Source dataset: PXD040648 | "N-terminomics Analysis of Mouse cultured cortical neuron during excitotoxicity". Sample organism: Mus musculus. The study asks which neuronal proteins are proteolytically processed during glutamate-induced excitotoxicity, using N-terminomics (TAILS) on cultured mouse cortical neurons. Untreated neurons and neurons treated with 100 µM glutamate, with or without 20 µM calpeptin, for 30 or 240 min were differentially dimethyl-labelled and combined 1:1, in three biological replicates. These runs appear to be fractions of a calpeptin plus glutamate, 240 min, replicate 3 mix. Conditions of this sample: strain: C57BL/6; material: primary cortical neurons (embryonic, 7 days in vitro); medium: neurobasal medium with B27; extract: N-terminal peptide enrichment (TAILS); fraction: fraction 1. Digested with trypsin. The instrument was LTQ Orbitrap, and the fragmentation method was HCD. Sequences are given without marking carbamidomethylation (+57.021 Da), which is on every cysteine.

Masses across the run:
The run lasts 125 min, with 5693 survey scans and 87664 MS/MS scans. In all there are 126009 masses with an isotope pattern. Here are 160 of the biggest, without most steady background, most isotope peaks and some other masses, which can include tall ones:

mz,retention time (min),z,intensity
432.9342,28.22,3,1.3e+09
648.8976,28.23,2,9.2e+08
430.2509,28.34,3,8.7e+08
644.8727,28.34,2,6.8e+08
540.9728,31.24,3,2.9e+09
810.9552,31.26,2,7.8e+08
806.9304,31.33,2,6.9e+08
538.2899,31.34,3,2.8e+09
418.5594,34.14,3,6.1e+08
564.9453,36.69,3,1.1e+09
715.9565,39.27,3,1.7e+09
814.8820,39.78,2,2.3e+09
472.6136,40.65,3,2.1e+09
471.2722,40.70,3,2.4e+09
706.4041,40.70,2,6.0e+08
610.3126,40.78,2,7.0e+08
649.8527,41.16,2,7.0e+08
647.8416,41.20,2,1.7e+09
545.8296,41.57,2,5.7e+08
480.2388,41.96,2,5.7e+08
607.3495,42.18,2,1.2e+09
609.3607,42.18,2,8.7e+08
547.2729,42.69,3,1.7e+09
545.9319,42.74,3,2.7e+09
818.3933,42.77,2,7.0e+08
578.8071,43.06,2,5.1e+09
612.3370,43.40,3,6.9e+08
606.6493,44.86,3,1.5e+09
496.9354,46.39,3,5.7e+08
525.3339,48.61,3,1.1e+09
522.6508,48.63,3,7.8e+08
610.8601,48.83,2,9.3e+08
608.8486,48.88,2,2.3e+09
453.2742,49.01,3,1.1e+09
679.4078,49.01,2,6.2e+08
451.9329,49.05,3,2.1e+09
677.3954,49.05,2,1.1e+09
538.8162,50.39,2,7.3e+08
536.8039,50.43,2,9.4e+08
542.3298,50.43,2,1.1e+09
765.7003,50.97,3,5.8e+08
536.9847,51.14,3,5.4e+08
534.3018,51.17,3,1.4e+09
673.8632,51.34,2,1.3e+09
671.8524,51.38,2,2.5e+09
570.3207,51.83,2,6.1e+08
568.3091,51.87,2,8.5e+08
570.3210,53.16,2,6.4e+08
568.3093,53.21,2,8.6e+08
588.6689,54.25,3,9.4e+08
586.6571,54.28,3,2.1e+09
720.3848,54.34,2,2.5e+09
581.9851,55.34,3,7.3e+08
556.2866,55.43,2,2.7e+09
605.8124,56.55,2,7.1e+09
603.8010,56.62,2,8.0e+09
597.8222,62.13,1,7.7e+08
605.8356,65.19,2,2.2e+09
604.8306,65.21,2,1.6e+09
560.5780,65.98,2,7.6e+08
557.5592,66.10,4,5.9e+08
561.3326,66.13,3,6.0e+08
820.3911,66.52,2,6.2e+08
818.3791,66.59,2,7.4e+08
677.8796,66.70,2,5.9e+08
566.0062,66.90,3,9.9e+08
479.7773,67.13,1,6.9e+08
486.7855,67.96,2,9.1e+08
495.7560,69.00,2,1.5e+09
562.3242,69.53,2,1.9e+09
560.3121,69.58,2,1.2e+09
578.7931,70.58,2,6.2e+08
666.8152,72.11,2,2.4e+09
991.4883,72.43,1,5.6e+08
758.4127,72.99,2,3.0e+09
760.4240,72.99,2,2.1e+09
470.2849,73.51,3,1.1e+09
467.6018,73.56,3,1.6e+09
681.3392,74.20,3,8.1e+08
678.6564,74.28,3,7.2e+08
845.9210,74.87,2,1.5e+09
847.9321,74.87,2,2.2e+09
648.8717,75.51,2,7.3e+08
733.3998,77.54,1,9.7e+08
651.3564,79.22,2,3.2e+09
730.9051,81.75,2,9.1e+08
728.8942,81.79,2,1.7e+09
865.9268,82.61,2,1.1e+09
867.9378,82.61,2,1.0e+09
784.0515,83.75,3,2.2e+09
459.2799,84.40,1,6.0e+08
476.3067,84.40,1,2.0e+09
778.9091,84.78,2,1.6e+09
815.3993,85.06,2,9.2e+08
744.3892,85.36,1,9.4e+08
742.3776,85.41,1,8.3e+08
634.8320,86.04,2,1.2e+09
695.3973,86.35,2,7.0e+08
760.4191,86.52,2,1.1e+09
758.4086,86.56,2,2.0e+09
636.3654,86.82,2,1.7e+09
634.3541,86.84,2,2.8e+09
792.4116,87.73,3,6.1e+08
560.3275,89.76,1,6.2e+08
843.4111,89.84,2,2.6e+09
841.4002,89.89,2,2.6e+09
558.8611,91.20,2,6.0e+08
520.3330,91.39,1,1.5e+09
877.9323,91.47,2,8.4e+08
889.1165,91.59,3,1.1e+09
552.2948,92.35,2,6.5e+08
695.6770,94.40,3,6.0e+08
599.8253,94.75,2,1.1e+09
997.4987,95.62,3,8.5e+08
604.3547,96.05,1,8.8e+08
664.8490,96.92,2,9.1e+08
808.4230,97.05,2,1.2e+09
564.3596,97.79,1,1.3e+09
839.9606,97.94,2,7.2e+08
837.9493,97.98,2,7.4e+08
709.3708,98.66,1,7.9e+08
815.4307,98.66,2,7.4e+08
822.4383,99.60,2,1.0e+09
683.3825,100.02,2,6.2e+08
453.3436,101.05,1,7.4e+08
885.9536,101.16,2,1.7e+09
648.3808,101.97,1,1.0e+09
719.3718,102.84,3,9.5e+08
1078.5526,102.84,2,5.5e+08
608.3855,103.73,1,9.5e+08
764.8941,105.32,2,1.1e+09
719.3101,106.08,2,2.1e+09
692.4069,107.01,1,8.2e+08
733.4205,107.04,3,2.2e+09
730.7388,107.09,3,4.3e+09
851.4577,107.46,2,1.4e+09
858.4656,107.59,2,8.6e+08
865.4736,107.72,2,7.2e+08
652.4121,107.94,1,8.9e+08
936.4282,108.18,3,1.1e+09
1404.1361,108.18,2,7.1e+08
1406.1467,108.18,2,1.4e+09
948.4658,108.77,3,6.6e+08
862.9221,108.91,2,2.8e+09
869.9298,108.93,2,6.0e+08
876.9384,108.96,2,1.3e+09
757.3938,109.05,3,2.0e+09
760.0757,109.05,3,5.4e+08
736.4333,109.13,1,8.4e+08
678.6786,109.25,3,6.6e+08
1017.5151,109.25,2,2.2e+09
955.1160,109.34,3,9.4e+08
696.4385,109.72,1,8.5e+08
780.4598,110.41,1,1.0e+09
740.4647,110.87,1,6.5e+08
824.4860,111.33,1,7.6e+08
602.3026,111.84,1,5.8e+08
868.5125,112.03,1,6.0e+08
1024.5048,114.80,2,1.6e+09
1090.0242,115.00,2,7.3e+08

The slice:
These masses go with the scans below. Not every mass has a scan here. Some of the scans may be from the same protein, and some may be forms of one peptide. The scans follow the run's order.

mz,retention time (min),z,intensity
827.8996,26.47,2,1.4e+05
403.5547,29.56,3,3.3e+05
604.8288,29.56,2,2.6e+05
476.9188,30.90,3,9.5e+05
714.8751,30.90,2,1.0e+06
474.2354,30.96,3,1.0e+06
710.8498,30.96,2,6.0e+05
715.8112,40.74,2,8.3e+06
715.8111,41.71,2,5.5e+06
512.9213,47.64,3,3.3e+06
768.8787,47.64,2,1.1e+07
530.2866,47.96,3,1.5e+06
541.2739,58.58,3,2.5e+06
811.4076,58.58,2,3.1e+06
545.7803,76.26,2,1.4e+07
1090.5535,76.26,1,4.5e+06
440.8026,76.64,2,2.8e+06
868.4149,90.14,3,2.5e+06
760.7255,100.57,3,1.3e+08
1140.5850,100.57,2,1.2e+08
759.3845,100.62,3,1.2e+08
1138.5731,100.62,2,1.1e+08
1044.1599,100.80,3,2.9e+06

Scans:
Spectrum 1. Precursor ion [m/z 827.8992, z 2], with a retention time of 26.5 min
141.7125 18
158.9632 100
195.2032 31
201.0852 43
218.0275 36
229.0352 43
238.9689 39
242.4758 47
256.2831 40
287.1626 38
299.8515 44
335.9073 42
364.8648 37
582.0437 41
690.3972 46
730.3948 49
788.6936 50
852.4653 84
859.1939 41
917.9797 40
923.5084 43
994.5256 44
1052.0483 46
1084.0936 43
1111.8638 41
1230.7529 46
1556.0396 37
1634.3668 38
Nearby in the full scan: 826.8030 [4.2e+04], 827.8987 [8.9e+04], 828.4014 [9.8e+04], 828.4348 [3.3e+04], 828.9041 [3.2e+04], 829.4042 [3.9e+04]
Ions assigned: 852.4653: y7, 923.5084: y8 +A, 994.5256: y9 +A, 201.0852: b2 +AE
Leading candidate: AEETETAAPPPDK[Dimethyl]DR, 0.35

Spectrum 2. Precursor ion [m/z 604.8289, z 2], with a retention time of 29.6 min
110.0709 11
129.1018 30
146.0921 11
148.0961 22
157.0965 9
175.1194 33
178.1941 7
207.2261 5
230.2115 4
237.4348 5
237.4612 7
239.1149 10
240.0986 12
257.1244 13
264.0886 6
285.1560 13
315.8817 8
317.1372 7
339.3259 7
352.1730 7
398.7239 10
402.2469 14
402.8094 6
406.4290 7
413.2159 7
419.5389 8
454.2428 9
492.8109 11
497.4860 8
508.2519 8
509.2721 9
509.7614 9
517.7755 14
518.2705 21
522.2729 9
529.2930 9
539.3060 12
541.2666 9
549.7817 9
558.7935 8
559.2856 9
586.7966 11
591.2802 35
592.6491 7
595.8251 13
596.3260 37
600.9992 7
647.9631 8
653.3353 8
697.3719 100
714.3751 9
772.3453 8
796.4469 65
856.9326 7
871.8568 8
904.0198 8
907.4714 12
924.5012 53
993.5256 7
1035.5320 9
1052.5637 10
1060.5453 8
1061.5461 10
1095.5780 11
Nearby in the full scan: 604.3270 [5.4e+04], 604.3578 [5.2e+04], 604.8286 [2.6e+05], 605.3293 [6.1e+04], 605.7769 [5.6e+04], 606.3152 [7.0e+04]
Ions assigned: 175.1194: y1 +R, 402.2469: y4 +GGL, 539.3060: y5 +H, 596.3260: y6 +G, 697.3719: y7 +T, 796.4469: y8 +V, 398.7239: y8^2, 924.5012: y9 +Q, 1052.5637: y10 +Q, 157.0965: b2 +GV, 285.1560: b3 +Q, 413.2159: b4 +Q, 517.7755: b11^2, 522.2729: y5-NH3, 907.4714: y9-NH3, 454.2428: y9-NH3^2, 1035.5320: y10-NH3, 518.2705: y10-NH3^2, 653.3353: b7-NH3, 129.1018: a2, 595.8251: precursor-H2O^2, 257.1244: QQ internal, 110.0709: H immonium
Leading candidate: GVQQVTGHGGLR, 0.99

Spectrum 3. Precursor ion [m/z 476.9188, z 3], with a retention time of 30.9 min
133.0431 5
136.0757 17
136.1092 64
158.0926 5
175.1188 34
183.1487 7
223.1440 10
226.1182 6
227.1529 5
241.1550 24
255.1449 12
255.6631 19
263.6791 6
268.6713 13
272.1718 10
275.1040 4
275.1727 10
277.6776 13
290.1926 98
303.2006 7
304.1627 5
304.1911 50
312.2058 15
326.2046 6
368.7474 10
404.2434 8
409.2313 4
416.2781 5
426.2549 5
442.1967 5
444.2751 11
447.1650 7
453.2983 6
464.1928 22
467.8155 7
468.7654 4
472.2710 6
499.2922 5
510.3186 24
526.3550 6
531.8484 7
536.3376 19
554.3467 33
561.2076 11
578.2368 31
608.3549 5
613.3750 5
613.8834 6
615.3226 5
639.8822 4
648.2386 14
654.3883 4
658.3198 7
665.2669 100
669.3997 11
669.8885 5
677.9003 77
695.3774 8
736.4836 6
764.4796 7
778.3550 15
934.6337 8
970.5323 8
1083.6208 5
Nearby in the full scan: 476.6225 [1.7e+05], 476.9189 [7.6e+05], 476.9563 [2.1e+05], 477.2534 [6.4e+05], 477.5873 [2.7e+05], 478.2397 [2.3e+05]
Ions assigned: 175.1188: y1 +R, 304.1627: y2 +E, 464.1928: y3 +C, 578.2368: y4 +N, 665.2669: y5 +S, 778.3550: y6 +L, 453.2983: b3 +[Dimethyl:2H(4)]-MK[Dimethyl:2H(4)]E, 227.1529: b3^2, 554.3467: b4 +T, 277.6776: b4^2, 326.2046: b5^2 +P, 764.4796: b6 +L, 426.2549: b7^2 +S, 158.0926: y1-NH3, 447.1650: y3-NH3, 561.2076: y4-NH3, 648.2386: y5-NH3, 536.3376: b4-H2O, 268.6713: b4-H2O^2, 136.1092: a1, 526.3550: a4, 736.4836: a6, 133.0431: C(cam) immonium
Leading candidate: [Dimethyl:2H(4)]-MK[Dimethyl:2H(4)]ETPLSNCER, 0.90

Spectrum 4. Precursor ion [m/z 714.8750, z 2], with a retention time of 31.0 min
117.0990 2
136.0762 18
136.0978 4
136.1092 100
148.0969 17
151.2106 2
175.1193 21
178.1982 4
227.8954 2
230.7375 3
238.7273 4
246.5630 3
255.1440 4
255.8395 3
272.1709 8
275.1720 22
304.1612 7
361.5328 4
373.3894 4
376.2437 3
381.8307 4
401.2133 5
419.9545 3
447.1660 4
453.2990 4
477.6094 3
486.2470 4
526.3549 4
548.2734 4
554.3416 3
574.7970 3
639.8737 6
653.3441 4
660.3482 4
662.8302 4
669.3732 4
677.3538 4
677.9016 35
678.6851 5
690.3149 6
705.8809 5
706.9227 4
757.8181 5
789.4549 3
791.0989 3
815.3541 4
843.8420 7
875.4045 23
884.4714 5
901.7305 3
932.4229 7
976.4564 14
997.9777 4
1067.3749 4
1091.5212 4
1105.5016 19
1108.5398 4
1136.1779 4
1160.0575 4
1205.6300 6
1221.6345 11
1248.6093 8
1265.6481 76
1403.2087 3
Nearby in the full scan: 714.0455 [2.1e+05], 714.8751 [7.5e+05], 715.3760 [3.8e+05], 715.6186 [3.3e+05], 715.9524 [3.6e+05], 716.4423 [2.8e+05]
The same neutral mass as scan 3, at another charge and at about the same time. Recurring here: scan 3's b3, b4, y1 and y2.
Ions assigned: 175.1193: y1 +R, 304.1612: y2 +E, 875.4045: y7, 976.4564: y8 +T, 1105.5016: y9 +E, 1265.6481: y10 +K[Dimethyl:2H(4)], 453.2990: b3 +[Dimethyl:2H(4)]-MK[Dimethyl:2H(4)]E, 554.3416: b4 +T, 447.1660: y3-NH3, 1248.6093: y10-NH3, 136.1092: a1, 526.3549: a4, 705.8809: precursor-H2O^2
Leading candidate: [Dimethyl:2H(4)]-MK[Dimethyl:2H(4)]ETPLSNCER, 0.90

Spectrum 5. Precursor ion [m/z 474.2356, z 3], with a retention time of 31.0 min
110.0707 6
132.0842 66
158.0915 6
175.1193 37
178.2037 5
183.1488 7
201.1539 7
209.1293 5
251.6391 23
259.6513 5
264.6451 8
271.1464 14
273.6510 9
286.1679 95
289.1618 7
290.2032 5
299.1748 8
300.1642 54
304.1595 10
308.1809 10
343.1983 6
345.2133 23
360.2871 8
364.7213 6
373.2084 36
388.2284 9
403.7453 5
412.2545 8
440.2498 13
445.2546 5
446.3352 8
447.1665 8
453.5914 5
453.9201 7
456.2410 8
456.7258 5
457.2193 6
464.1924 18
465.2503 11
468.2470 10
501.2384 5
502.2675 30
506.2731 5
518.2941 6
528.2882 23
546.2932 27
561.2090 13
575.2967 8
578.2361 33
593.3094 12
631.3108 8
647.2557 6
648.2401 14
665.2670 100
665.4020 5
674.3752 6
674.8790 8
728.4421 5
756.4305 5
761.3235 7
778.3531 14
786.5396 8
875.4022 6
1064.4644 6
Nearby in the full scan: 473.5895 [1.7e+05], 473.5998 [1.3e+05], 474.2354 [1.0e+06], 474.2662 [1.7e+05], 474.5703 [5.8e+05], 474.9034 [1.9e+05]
Relative to scan 3, the neutral mass is about 8.05 Da lighter. Shared peaks include that scan's y1, y2, y3, y4, y5 and y6. Moved by the same mass, divided by the ion's charge: that scan's b3 to 445.2546, b4 to 546.2932, b4^2 to 273.6510, b6 to 756.4305.
Ions assigned: 175.1193: y1 +R, 304.1595: y2 +E, 464.1924: y3 +C, 578.2361: y4 +N, 665.2670: y5 +S, 778.3531: y6 +L, 875.4022: y7 +P, 631.3108: y10^2 +K[Dimethyl]ET, 445.2546: b3 +[Dimethyl]-MK[Dimethyl]E, 546.2932: b4 +T, 273.6510: b4^2, 756.4305: b6 +PL, 158.0915: y1-NH3, 447.1665: y3-NH3, 561.2090: y4-NH3, 647.2557: y5-H2O, 648.2401: y5-NH3, 761.3235: y6-NH3, 299.1748: b2-NH3, 528.2882: b4-H2O, 264.6451: b4-H2O^2, 132.0842: a1, 728.4421: a6
Leading candidate: [Dimethyl]-MK[Dimethyl]ETPLSNCER, 0.90

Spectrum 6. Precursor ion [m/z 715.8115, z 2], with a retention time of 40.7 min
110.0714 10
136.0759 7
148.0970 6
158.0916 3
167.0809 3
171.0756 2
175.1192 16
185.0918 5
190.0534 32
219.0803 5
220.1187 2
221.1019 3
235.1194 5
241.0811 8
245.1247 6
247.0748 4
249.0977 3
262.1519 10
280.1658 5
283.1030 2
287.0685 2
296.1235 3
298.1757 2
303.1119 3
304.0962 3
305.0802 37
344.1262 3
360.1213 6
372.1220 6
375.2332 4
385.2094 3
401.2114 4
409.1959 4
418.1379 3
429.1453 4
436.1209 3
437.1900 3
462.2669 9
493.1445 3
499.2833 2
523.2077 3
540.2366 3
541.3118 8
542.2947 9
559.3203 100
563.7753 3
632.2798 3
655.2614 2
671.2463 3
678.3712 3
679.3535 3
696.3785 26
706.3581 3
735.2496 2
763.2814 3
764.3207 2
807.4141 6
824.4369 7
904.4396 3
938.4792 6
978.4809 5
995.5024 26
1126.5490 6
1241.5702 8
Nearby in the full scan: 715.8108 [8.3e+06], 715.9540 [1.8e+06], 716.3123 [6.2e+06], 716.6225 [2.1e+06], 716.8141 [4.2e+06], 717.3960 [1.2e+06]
Ions assigned: 175.1192: y1 +R, 262.1519: y2 +S, 375.2332: y3 +I, 462.2669: y4 +S, 559.3203: y5 +P, 696.3785: y6 +H, 824.4369: y7 +Q, 938.4792: y8 +N, 995.5024: y9 +G, 1126.5490: y10 +M, 563.7753: y10^2, 1241.5702: y11 +D, 190.0534: b1 +[Acetyl]-M[Oxidation], 305.0802: b2 +D, 436.1209: b3 +M, 493.1445: b4 +G, 735.2496: b6 +NQ, 158.0916: y1-NH3, 245.1247: y2-NH3, 541.3118: y5-H2O, 542.2947: y5-NH3, 678.3712: y6-H2O, 679.3535: y6-NH3, 807.4141: y7-NH3, 978.4809: y9-NH3, 241.0811: b2-CH4SO, 287.0685: b2-H2O, 372.1220: b3-CH4SO, 429.1453: b4-CH4SO, 671.2463: b6-CH4SO, 167.0809: PS-H2O internal, 185.0918: PS internal, 219.0803: DM-CO internal, 235.1194: HP internal, 247.0748: DM internal, 280.1658: PSI-H2O internal, 298.1757: PSI internal, 303.1119: MGN internal, 304.0962: DMG internal, 385.2094: PSIS internal, 418.1379: DMGN internal, 437.1900: GNQH internal, 110.0714: H immonium
Leading candidate: [Acetyl]-M[Oxidation]DMGNQHPSISR, 0.99

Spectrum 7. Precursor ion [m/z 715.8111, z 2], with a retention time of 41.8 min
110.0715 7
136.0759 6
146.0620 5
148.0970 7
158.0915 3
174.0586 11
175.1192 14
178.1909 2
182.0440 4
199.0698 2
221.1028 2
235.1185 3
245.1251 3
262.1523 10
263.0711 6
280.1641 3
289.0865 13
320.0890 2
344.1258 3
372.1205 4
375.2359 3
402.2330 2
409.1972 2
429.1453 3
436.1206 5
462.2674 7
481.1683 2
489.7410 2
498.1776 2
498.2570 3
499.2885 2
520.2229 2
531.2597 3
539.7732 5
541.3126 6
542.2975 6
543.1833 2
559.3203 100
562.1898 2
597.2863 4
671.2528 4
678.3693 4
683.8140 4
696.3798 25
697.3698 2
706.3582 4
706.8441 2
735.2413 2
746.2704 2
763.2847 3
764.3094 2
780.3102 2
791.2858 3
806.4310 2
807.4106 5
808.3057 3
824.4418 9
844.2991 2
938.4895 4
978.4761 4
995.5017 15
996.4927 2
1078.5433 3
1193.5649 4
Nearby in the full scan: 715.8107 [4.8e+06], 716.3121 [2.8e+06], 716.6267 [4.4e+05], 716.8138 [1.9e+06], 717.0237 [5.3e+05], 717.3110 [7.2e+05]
The same precursor as scan 6. A modification may sit on another residue here, which would move the fragments between the two sites. Shared peaks include scan 6's y2, y3, y4, y5, y6, y7, y8 and y9.
Ions assigned: 175.1192: y1 +R, 262.1523: y2 +S, 375.2359: y3 +I, 462.2674: y4 +S, 559.3203: y5 +P, 696.3798: y6 +H, 824.4418: y7 +Q, 938.4895: y8 +N, 995.5017: y9 +G, 498.2570: y9^2, 174.0586: b1 +[Acetyl]-M, 289.0865: b2 +D, 436.1206: b3 +M[Oxidation], 735.2413: b6 +GNQ, 158.0915: y1-NH3, 245.1251: y2-NH3, 541.3126: y5-H2O, 542.2975: y5-NH3, 678.3693: y6-H2O, 806.4310: y7-H2O, 807.4106: y7-NH3, 978.4761: y9-NH3, 489.7410: y9-NH3^2, 1078.5433: y10-CH4SO, 1193.5649: y11-CH4SO, 372.1205: b3-CH4SO, 429.1453: b4-CH4SO, 808.3057: b7-CH4SO, 146.0620: a1, 683.8140: precursor-CH4SO^2, 235.1185: HP internal, 263.0711: DM[Oxidation] internal, 320.0890: DM[Oxidation]G internal, 110.0715: H immonium
Leading candidate: [Acetyl]-MDM[Oxidation]GNQHPSISR, 0.99

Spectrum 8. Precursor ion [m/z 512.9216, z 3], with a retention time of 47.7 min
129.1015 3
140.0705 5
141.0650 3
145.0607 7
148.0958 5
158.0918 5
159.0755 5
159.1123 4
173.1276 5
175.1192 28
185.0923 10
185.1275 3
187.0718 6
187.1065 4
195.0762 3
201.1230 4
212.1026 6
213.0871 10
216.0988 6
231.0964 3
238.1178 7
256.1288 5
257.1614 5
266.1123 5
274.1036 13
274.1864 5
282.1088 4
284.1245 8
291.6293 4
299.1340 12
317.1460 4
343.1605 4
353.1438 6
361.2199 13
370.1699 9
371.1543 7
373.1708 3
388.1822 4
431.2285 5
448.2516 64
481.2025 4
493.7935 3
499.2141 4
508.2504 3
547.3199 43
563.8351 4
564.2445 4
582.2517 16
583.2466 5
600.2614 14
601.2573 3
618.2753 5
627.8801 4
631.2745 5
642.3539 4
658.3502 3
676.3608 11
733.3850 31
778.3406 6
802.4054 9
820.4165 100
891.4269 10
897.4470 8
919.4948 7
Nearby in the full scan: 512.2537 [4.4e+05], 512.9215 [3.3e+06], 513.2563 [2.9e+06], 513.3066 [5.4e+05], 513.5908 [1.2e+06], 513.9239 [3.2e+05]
Ions assigned: 175.1192: y1 +R, 274.1864: y2 +V, 361.2199: y3 +S, 448.2516: y4 +S, 547.3199: y5 +V, 676.3608: y6 +E, 733.3850: y7 +G, 820.4165: y8 +S, 231.0964: b2 +ET, 618.2753: b6, 158.0918: y1-NH3, 257.1614: y2-NH3, 431.2285: y4-NH3, 658.3502: y6-H2O, 802.4054: y8-H2O, 213.0871: b2-H2O, 284.1245: b3-H2O, 371.1543: b4-H2O, 499.2141: b5-H2O, 600.2614: b6-H2O, 141.0650: AS-H2O internal, 145.0607: SG internal, 159.0755: AS internal, 159.1123: VS-CO internal, 173.1276: TV-CO internal, 187.0718: GE internal, 187.1065: VS internal, 201.1230: TV internal, 216.0988: SQ internal, 274.1036: SGE internal, 299.1340: SQT-H2O internal, 317.1460: SQT internal, 373.1708: VSGE internal, 388.1822: TASQ internal
Leading candidate: ETASQTVSGEVSSVR, 0.99

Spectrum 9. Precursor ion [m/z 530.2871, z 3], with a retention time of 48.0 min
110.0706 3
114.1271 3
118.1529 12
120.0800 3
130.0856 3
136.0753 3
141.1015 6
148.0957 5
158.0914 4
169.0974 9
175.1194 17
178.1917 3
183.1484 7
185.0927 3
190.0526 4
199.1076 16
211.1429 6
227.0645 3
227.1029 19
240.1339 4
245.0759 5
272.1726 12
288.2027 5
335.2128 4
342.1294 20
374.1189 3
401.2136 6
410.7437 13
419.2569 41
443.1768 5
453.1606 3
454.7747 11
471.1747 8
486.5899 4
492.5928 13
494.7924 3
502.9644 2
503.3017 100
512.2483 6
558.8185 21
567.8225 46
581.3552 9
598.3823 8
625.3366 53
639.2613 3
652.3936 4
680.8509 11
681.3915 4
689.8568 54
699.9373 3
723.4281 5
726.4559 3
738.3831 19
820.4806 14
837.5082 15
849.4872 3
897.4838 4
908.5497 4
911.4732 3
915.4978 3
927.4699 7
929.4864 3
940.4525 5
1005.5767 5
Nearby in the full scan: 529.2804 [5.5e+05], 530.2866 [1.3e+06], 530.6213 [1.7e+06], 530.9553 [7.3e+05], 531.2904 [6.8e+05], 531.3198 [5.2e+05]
Ions assigned: 175.1194: y1 +R, 598.3823: y5, 335.2128: y6^2 +A, 837.5082: y8 +PA, 419.2569: y8^2, 908.5497: y9 +A, 454.7747: y9^2, 503.3017: y10^2 +P, 567.8225: y11^2 +E, 625.3366: y12^2 +D, 689.8568: y13^2 +E, 738.3831: y14^2 +P, 492.5928: y14^3, 211.1429: b2 +LP, 158.0914: y1-NH3, 581.3552: y5-NH3, 652.3936: y6-NH3, 723.4281: y7-NH3, 820.4806: y8-NH3, 410.7437: y8-NH3^2, 494.7924: y10-NH3^2, 558.8185: y11-H2O^2, 680.8509: y13-H2O^2, 183.1484: a2, 141.1015: PA-CO internal, 169.0974: PA internal, 199.1076: PE-CO internal, 227.0645: ED-H2O internal, 227.1029: PE internal, 240.1339: APA internal, 245.0759: ED internal, 342.1294: PED internal, 374.1189: EDE internal, 471.1747: PEDE internal, 639.2613: PEDEPA internal
Leading candidate: LPEDEPAPAAPLRGR, 0.99

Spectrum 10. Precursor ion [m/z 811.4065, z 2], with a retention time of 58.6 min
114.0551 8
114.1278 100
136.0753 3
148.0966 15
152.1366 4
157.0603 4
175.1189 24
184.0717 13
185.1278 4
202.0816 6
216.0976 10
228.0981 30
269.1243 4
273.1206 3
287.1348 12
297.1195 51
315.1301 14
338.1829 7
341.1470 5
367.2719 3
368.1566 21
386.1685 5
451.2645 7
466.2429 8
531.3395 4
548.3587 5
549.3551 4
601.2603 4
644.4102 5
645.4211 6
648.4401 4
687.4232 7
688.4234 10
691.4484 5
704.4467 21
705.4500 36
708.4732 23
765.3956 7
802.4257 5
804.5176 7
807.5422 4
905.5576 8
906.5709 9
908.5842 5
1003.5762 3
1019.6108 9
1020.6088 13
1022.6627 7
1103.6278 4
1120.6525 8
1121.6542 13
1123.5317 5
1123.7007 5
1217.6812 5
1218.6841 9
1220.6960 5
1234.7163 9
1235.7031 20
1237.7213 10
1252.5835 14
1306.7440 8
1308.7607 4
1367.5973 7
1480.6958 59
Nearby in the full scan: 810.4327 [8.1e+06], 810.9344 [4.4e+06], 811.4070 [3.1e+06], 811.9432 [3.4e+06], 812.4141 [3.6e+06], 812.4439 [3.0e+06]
Ions assigned: 175.1189: y1 +R, 466.2429: y3 +YQ, 765.3956: y6 +AVE, 1123.5317: y9 +TQE, 1252.5835: y10 +E, 1367.5973: y11 +D, 1480.6958: y12 +L, 114.1278: a1, 136.0753: Y immonium
Leading candidate: [Dimethyl]-ILDETQEAVEYQR, 0.90

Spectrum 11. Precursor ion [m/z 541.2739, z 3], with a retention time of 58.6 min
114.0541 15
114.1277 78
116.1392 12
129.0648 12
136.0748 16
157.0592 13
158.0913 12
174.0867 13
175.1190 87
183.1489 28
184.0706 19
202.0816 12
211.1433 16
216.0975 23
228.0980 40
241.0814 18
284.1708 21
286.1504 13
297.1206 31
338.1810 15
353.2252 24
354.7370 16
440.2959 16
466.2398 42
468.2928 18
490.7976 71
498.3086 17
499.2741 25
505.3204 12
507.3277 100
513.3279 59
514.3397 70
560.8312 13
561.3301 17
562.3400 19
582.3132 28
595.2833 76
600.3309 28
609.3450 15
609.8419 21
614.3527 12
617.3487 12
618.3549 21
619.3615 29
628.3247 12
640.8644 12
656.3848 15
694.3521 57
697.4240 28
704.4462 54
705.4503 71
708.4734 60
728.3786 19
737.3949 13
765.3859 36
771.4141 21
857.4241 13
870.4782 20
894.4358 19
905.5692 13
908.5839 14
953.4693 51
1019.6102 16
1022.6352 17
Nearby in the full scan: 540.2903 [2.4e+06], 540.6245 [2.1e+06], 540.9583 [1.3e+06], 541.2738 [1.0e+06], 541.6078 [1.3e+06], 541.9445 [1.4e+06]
The same neutral mass as scan 10, at another charge and at about the same time. The peaks in common include that scan's y1, y3 and y6.
Ions assigned: 175.1190: y1 +R, 466.2398: y3 +YQ, 595.2833: y4 +E, 694.3521: y5 +V, 765.3859: y6 +A, 894.4358: y7 +E, 499.2741: b4, 600.3309: b5 +T, 728.3786: b6 +Q, 857.4241: b7 +E, 158.0913: y1-NH3, 286.1504: y2-NH3, 582.3132: b5-H2O, 114.1277: a1, 136.0748: Y immonium
Leading candidate: [Dimethyl]-ILDETQEAVEYQR, 0.90

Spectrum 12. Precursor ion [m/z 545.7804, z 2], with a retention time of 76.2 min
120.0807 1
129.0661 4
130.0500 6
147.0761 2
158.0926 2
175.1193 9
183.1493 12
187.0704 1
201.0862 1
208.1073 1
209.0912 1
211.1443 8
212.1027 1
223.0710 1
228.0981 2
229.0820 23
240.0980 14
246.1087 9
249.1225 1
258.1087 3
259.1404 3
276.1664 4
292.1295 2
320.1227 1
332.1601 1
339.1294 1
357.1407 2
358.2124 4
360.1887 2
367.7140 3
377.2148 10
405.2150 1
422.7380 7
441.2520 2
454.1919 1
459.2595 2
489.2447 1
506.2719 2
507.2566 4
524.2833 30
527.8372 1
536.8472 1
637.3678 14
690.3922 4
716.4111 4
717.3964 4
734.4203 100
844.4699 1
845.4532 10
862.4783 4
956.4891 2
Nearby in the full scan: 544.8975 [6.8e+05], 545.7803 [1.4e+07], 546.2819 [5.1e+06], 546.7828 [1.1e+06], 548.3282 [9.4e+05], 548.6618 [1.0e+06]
Ions assigned: 175.1193: y1 +R, 276.1664: y2 +T, 377.2148: y3 +T, 524.2833: y4 +F, 637.3678: y5 +I, 734.4203: y6 +P, 367.7140: y6^2, 862.4783: y7 +Q, 229.0820: b2 +[Acetyl]-GE, 357.1407: b3 +Q, 454.1919: b4 +P, 158.0926: y1-NH3, 259.1404: y2-NH3, 360.1887: y3-NH3, 506.2719: y4-H2O, 507.2566: y4-NH3, 716.4111: y6-H2O, 717.3964: y6-NH3, 844.4699: y7-H2O, 845.4532: y7-NH3, 422.7380: y7-H2O^2, 339.1294: b3-H2O, 201.0862: a2, 183.1493: PI-CO internal, 211.1443: PI internal, 240.0980: EQ-H2O internal, 249.1225: FT internal, 258.1087: EQ internal, 358.2124: PIF internal, 459.2595: PIFT internal, 120.0807: F immonium
Leading candidate: [Acetyl]-GEQPIFTTR, 0.99

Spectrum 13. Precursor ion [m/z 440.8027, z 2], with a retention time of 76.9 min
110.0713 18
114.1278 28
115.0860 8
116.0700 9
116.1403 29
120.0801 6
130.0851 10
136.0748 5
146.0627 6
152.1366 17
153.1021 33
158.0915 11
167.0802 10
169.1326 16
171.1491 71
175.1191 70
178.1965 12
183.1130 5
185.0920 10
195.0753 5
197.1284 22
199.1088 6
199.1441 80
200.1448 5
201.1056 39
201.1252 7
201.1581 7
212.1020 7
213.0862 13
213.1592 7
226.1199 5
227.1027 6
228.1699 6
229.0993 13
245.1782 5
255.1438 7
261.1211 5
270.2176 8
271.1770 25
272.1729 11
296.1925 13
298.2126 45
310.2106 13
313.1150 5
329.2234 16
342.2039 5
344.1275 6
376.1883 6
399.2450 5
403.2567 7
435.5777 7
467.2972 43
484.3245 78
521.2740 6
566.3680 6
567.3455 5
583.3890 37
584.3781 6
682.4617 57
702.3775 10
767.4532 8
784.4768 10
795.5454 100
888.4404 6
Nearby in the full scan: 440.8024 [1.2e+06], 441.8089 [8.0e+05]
Ions assigned: 175.1191: y1 +R, 484.3245: y4 +PVI, 583.3890: y5 +V, 682.4617: y6 +V, 795.5454: y7 +L, 199.1441: b2 +[Dimethyl]-GL, 298.2126: b3 +V, 158.0915: y1-NH3, 271.1770: y2-NH3, 467.2972: y4-NH3, 566.3680: y5-NH3, 171.1491: a2, 270.2176: a3, 169.1326: VP-CO internal, 197.1284: VP internal, 213.1592: LV internal, 310.2106: PVI internal
Leading candidate: [Dimethyl]-GLVVPVIR, 0.90

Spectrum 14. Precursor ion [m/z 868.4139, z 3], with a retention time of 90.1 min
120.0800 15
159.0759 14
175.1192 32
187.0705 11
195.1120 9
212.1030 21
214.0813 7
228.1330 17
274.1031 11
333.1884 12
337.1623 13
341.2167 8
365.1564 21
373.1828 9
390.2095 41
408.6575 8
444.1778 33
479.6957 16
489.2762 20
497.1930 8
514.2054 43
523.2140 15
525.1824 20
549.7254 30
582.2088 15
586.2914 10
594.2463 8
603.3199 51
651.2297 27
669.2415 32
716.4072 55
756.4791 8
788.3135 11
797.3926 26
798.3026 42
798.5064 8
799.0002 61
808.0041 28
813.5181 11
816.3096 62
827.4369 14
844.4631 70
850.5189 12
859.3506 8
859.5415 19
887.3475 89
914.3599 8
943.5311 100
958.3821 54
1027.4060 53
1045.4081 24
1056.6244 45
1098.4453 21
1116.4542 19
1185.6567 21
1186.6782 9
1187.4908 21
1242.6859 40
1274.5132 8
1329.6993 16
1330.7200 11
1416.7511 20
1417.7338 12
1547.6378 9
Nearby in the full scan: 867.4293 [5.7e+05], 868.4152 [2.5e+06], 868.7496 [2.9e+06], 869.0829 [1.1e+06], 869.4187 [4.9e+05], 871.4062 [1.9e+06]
Ions assigned: 175.1192: y1 +R, 333.1884: y3 +GT, 390.2095: y4 +G, 489.2762: y5 +V, 603.3199: y6 +N, 716.4072: y7 +L, 844.4631: y8 +Q, 943.5311: y9 +V, 1056.6244: y10 +I, 1185.6567: y11 +E, 1242.6859: y12 +G, 1329.6993: y13 +S, 1416.7511: y14 +S, 365.1564: b4, 525.1824: b5 +C, 582.2088: b6 +G, 669.2415: b7 +S, 816.3096: b8 +F, 408.6575: b8^2, 887.3475: b9 +A, 444.1778: b9^2, 958.3821: b10 +A, 479.6957: b10^2, 1045.4081: b11 +S, 523.2140: b11^2, 1116.4542: b12 +A, 1187.4908: b13 +A, 594.2463: b13^2, 1274.5132: b14 +S, 373.1828: y4-NH3, 586.2914: y6-NH3, 827.4369: y8-NH3, 651.2297: b7-H2O, 798.3026: b8-H2O, 1027.4060: b11-H2O, 514.2054: b11-H2O^2, 1098.4453: b12-H2O, 549.7254: b12-H2O^2, 337.1623: a4, 497.1930: a5, 788.3135: a8, 859.3506: a9, 159.0759: AS internal, 187.0705: GE internal, 228.1330: VQ internal, 274.1031: SGE internal, 341.2167: IVQ internal, 120.0800: F immonium
Leading candidate: [Acetyl]-AGGHCGSFAASAASSGEIVQLNVGGTR, 0.99

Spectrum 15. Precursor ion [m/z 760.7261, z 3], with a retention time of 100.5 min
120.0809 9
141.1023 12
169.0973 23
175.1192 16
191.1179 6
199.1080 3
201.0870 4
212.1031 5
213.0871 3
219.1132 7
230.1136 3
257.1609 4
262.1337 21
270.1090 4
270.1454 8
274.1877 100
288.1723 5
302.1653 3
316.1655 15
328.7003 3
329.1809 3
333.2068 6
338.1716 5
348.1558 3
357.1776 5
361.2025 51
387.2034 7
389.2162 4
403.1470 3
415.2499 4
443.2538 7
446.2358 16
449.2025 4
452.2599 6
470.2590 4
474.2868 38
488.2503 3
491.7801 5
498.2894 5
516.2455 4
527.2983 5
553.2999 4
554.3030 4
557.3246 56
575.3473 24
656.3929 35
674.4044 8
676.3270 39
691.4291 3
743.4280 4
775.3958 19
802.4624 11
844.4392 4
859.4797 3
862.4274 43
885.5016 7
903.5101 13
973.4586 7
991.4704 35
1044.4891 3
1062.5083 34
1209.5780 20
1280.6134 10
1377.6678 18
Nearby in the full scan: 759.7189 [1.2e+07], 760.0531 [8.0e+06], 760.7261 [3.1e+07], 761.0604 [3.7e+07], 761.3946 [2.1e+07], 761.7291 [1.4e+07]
Ions assigned: 175.1192: y1 +R, 274.1877: y2 +V, 389.2162: y3 +D, 446.2358: y4 +G, 676.3270: y6 +TE, 775.3958: y7 +V, 862.4274: y8 +S, 991.4704: y9 +E, 1062.5083: y10 +A, 1209.5780: y11 +F, 1280.6134: y12 +A, 1377.6678: y13 +P, 262.1337: b2 +[Dimethyl:2H(4)]-ND, 361.2025: b3 +V, 474.2868: b4 +I, 674.4044: b6 +TV, 802.4624: b7 +Q, 903.5101: b8 +T, 257.1609: y2-NH3, 973.4586: y9-H2O, 1044.4891: y10-H2O, 557.3246: b5-H2O, 656.3929: b6-H2O, 885.5016: b8-H2O, 333.2068: a3, 141.1023: PA-CO internal, 169.0973: PA internal, 191.1179: AF-CO internal, 199.1080: TP internal, 201.0870: AE internal, 212.1031: QT-H2O internal, 219.1132: AF internal, 230.1136: QT internal, 270.1454: TPA internal, 316.1655: PAF internal, 329.1809: TVQ internal, 348.1558: FAE internal, 387.2034: PAFA internal, 403.1470: TEGD internal, 516.2455: PAFAE internal, 120.0809: F immonium
Leading candidate: [Dimethyl:2H(4)]-NDVITVQTPAFAESVTEGDVR, 0.90

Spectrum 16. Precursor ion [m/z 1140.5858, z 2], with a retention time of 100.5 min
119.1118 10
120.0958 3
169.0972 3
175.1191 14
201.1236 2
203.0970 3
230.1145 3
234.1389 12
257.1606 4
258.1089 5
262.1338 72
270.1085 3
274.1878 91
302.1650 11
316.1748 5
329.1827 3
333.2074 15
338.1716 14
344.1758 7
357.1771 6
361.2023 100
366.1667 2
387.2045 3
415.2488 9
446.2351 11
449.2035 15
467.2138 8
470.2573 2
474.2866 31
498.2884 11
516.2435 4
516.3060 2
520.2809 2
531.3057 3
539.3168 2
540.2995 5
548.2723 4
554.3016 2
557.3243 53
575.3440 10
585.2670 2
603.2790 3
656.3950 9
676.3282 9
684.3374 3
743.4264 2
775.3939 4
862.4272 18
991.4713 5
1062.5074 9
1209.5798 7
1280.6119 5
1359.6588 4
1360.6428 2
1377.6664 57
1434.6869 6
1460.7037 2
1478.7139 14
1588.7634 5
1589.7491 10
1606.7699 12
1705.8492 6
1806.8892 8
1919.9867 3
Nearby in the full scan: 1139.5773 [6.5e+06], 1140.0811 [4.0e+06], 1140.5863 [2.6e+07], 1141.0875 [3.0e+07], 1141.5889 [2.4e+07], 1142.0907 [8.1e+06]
The same neutral mass as scan 15, in a different charge state and at about the same time. The peaks in common include that scan's y6, y7, y8, y9, y10, y11, y12 and y13.
Ions assigned: 175.1191: y1 +R, 274.1878: y2 +V, 446.2351: y4 +GD, 676.3282: y6 +TE, 775.3939: y7 +V, 862.4272: y8 +S, 991.4713: y9 +E, 1062.5074: y10 +A, 1209.5798: y11 +F, 1280.6119: y12 +A, 1377.6664: y13 +P, 1478.7139: y14 +T, 1606.7699: y15 +Q, 1705.8492: y16 +V, 1806.8892: y17 +T, 1919.9867: y18 +I, 262.1338: b2 +[Dimethyl:2H(4)]-ND, 361.2023: b3 +V, 474.2866: b4 +I, 257.1606: y2-NH3, 1359.6588: y13-H2O, 1360.6428: y13-NH3, 1460.7037: y14-H2O, 1588.7634: y15-H2O, 1589.7491: y15-NH3, 344.1758: b3-NH3, 557.3243: b5-H2O, 656.3950: b6-H2O, 119.1118: a1, 234.1389: a2, 333.2074: a3, 169.0972: PA internal, 201.1236: TV internal, 230.1145: QT internal, 329.1827: TVQ internal, 387.2045: PAFA internal, 516.2435: PAFAE internal, 603.2790: PAFAES internal
Leading candidate: [Dimethyl:2H(4)]-NDVITVQTPAFAESVTEGDVR, 0.90

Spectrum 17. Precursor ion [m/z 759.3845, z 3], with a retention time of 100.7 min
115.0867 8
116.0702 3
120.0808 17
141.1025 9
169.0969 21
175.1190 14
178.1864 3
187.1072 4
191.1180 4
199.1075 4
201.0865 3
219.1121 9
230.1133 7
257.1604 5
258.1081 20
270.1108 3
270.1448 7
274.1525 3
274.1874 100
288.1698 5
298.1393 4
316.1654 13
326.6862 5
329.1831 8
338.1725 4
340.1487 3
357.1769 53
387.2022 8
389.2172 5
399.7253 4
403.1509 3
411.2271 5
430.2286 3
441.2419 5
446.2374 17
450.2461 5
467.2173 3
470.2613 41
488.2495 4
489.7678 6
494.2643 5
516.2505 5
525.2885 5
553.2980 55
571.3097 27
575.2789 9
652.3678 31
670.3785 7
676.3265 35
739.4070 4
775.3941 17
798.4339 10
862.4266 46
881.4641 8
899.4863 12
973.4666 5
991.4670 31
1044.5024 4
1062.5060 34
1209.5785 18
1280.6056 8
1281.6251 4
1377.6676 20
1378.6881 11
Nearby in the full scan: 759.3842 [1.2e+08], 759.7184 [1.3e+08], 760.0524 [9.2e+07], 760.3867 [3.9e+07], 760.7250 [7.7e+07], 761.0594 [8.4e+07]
Against scan 15, the neutral mass is about 4.02 Da lighter. Shared peaks include that scan's y6, y7, y8, y9, y10, y11, y12 and y13. Moved by the same mass: that scan's b2 to 258.1081, b3 to 357.1769, b4 to 470.2613, b6 to 670.3785, b7 to 798.4339.
Ions assigned: 175.1190: y1 +R, 274.1874: y2 +V, 389.2172: y3 +D, 446.2374: y4 +G, 575.2789: y5 +E, 676.3265: y6 +T, 775.3941: y7 +V, 862.4266: y8 +S, 991.4670: y9 +E, 1062.5060: y10 +A, 1209.5785: y11 +F, 1280.6056: y12 +A, 1377.6676: y13 +P, 258.1081: b2 +[Dimethyl]-ND, 357.1769: b3 +V, 470.2613: b4 +I, 571.3097: b5 +T, 670.3785: b6 +V, 798.4339: b7 +Q, 899.4863: b8 +T, 257.1604: y2-NH3, 973.4666: y9-H2O, 1044.5024: y10-H2O, 340.1487: b3-NH3, 553.2980: b5-H2O, 652.3678: b6-H2O, 881.4641: b8-H2O, 115.0867: a1, 230.1133: a2, 329.1831: a3, 141.1025: PA-CO internal, 169.0969: PA internal, 187.1072: SV internal, 191.1180: AF-CO internal, 199.1075: TP internal, 201.0865: AE internal, 219.1121: AF internal, 270.1448: TPA internal, 316.1654: PAF internal, 387.2022: PAFA internal, 430.2286: TVQT internal, 120.0808: F immonium
Leading candidate: [Dimethyl]-NDVITVQTPAFAESVTEGDVR, 0.90

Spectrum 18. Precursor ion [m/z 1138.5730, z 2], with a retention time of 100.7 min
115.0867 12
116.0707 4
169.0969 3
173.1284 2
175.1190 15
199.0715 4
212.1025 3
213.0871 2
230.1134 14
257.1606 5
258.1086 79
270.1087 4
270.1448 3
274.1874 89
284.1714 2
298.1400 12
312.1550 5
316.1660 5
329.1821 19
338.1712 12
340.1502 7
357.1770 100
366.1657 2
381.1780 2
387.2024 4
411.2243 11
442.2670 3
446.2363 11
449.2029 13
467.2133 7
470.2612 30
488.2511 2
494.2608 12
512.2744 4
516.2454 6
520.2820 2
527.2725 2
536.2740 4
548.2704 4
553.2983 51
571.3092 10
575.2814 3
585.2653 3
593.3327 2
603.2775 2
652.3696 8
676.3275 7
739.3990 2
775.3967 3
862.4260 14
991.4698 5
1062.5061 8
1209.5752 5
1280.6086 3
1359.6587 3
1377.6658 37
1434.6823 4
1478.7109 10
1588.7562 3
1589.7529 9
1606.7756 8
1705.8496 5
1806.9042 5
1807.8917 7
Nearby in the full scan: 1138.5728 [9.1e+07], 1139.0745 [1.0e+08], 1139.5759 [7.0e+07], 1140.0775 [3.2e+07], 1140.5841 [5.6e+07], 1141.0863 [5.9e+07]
The same neutral mass as scan 17, at another charge and at about the same time. Shared peaks include that scan's y6, y7, y8, y9, y10, y11, y12 and y13.
Ions assigned: 175.1190: y1 +R, 274.1874: y2 +V, 446.2363: y4 +GD, 575.2814: y5 +E, 676.3275: y6 +T, 775.3967: y7 +V, 862.4260: y8 +S, 991.4698: y9 +E, 1062.5061: y10 +A, 1209.5752: y11 +F, 1280.6086: y12 +A, 1377.6658: y13 +P, 1478.7109: y14 +T, 1606.7756: y15 +Q, 1705.8496: y16 +V, 258.1086: b2 +[Dimethyl]-ND, 357.1770: b3 +V, 470.2612: b4 +I, 571.3092: b5 +T, 257.1606: y2-NH3, 1359.6587: y13-H2O, 1588.7562: y15-H2O, 1589.7529: y15-NH3, 340.1502: b3-NH3, 553.2983: b5-H2O, 652.3696: b6-H2O, 115.0867: a1, 230.1134: a2, 329.1821: a3, 442.2670: a4, 169.0969: PA internal, 270.1448: TPA internal, 316.1660: PAF internal, 387.2024: PAFA internal, 516.2454: PAFAE internal, 603.2775: PAFAES internal
Leading candidate: [Dimethyl]-NDVITVQTPAFAESVTEGDVR, 0.90

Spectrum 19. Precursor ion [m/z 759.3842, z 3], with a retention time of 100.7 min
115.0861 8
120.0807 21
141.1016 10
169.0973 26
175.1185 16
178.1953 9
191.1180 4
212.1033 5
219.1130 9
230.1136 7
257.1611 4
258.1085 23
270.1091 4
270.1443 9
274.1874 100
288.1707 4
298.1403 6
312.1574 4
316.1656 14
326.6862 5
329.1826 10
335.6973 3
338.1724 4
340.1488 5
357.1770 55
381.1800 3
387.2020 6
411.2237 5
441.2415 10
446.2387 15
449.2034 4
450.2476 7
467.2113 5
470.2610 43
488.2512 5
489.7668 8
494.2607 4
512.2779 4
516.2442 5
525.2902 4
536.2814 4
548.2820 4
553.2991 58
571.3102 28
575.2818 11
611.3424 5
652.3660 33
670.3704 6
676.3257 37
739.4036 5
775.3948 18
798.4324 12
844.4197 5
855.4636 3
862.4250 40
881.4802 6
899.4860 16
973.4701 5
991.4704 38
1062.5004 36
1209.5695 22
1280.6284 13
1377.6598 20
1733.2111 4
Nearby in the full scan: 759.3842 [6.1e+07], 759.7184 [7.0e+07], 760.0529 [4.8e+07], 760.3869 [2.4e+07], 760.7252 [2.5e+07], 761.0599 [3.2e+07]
The same neutral mass as scan 18, at another charge and at about the same time. Shared peaks include scan 18's y6, y7, y8, y9, y10, y11, y12 and y13.
Ions assigned: 175.1185: y1 +R, 274.1874: y2 +V, 446.2387: y4 +GD, 575.2818: y5 +E, 676.3257: y6 +T, 775.3948: y7 +V, 862.4250: y8 +S, 991.4704: y9 +E, 1062.5004: y10 +A, 1209.5695: y11 +F, 1280.6284: y12 +A, 1377.6598: y13 +P, 258.1085: b2 +[Dimethyl]-ND, 357.1770: b3 +V, 470.2610: b4 +I, 571.3102: b5 +T, 670.3704: b6 +V, 798.4324: b7 +Q, 899.4860: b8 +T, 257.1611: y2-NH3, 844.4197: y8-H2O, 973.4701: y9-H2O, 340.1488: b3-NH3, 553.2991: b5-H2O, 652.3660: b6-H2O, 881.4802: b8-H2O, 115.0861: a1, 230.1136: a2, 329.1826: a3, 141.1016: PA-CO internal, 169.0973: PA internal, 191.1180: AF-CO internal, 219.1130: AF internal, 270.1443: TPA internal, 316.1656: PAF internal, 387.2020: PAFA internal, 516.2442: PAFAE internal, 120.0807: F immonium
Leading candidate: [Dimethyl]-NDVITVQTPAFAESVTEGDVR, 0.90

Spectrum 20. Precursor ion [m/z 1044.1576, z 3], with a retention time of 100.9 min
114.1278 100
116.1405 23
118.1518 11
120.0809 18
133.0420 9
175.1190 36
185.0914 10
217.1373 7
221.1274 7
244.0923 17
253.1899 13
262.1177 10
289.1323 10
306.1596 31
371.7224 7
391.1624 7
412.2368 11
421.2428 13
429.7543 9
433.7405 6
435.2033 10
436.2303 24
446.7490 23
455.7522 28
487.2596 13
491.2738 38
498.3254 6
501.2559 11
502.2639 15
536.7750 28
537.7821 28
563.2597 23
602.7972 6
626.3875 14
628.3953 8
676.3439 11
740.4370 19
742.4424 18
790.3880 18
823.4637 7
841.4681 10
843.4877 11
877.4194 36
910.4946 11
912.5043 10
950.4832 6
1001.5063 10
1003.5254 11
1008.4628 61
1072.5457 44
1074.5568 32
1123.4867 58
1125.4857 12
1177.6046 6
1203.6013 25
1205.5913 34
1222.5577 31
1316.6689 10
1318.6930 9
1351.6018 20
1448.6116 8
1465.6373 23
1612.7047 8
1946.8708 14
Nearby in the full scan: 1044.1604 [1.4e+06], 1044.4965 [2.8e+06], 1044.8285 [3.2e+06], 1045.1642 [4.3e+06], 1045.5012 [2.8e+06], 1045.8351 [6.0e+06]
Ions assigned: 175.1190: y1 +R, 306.1596: y2 +M, 435.2033: y3 +E, 563.2597: y4 +Q, 676.3439: y5 +I, 790.3880: y6 +N, 877.4194: y7 +S, 1008.4628: y8 +M, 1123.4867: y9 +D, 1222.5577: y10 +V, 1351.6018: y11 +E, 1465.6373: y12 +N, 1612.7047: y13 +F, 498.3254: b4, 626.3875: b5 +Q, 740.4370: b6 +N, 841.4681: b7 +T, 421.2428: b7^2, 1001.5063: b8 +C, 501.2559: b8^2, 1072.5457: b9 +A, 536.7750: b9^2, 1203.6013: b10 +M, 1316.6689: b11 +L, 289.1323: y2-NH3, 1448.6116: y12-NH3, 823.4637: b7-H2O, 412.2368: b7-H2O^2, 114.1278: a1, 244.0923: NE internal, 262.1177: FN internal, 391.1624: FNE internal, 120.0809: F immonium, 133.0420: C(cam) immonium
Leading candidate: [Dimethyl]-LK[Dimethyl]EAQNTCAMLTTFNEVDMSNIQEMR, 0.90

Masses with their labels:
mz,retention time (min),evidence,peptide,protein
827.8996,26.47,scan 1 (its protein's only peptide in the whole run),AEETETAAPPPDK[Dimethyl]DR (only a guess),"Ppp4r2, if the peptide is right (rests on one peptide)"
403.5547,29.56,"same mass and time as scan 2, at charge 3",GVQQVTGHGGLR,Ndufa12
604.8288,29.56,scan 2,GVQQVTGHGGLR,Ndufa12
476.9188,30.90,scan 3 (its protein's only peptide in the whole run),[Dimethyl:2H(4)]-MK[Dimethyl:2H(4)]ETPLSNCER,Exosc9 (rests on one peptide)
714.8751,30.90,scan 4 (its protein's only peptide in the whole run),[Dimethyl:2H(4)]-MK[Dimethyl:2H(4)]ETPLSNCER,Exosc9 (rests on one peptide)
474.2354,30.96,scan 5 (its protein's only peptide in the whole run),[Dimethyl]-MK[Dimethyl]ETPLSNCER,Exosc9 (rests on one peptide)
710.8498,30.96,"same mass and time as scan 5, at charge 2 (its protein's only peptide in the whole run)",[Dimethyl]-MK[Dimethyl]ETPLSNCER,Exosc9 (rests on one peptide)
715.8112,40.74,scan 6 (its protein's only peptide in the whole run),[Acetyl]-M[Oxidation]DMGNQHPSISR,Bag5 (rests on one peptide)
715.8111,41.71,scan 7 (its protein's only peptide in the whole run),[Acetyl]-MDM[Oxidation]GNQHPSISR,Bag5 (rests on one peptide)
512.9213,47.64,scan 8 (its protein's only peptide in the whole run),ETASQTVSGEVSSVR,Ppp4r2 (rests on one peptide)
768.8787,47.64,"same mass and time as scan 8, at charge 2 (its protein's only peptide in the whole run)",ETASQTVSGEVSSVR,Ppp4r2 (rests on one peptide)
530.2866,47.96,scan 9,LPEDEPAPAAPLRGR,Ggt7
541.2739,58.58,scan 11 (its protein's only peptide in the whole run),[Dimethyl]-ILDETQEAVEYQR,Chmp6 (rests on one peptide)
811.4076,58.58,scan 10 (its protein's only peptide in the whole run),[Dimethyl]-ILDETQEAVEYQR,Chmp6 (rests on one peptide)
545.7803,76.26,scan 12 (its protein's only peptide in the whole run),[Acetyl]-GEQPIFTTR,Homer2 (rests on one peptide)
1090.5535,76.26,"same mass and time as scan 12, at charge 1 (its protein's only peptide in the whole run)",[Acetyl]-GEQPIFTTR,Homer2 (rests on one peptide)
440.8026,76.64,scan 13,[Dimethyl]-GLVVPVIR,Dlst
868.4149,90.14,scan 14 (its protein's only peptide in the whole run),[Acetyl]-AGGHCGSFAASAASSGEIVQLNVGGTR,Kctd3 (rests on one peptide)
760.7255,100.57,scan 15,[Dimethyl:2H(4)]-NDVITVQTPAFAESVTEGDVR,Dlst
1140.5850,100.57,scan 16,[Dimethyl:2H(4)]-NDVITVQTPAFAESVTEGDVR,Dlst
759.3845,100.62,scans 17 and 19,[Dimethyl]-NDVITVQTPAFAESVTEGDVR,Dlst
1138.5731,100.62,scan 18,[Dimethyl]-NDVITVQTPAFAESVTEGDVR,Dlst
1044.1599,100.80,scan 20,[Dimethyl]-LK[Dimethyl]EAQNTCAMLTTFNEVDMSNIQEMR,Dlst

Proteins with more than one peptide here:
- Scans 13, 15, 16, 17, 18, 19 and 20: 3 peptides of Dihydrolipoyllysine-residue succinyltransferase component of 2-oxoglutarate dehydrogenase complex, mitochondrial (Dlst, Q9D2G2). These scans cover residues 69-89, 239-264 and 327-334 of its 454 residues.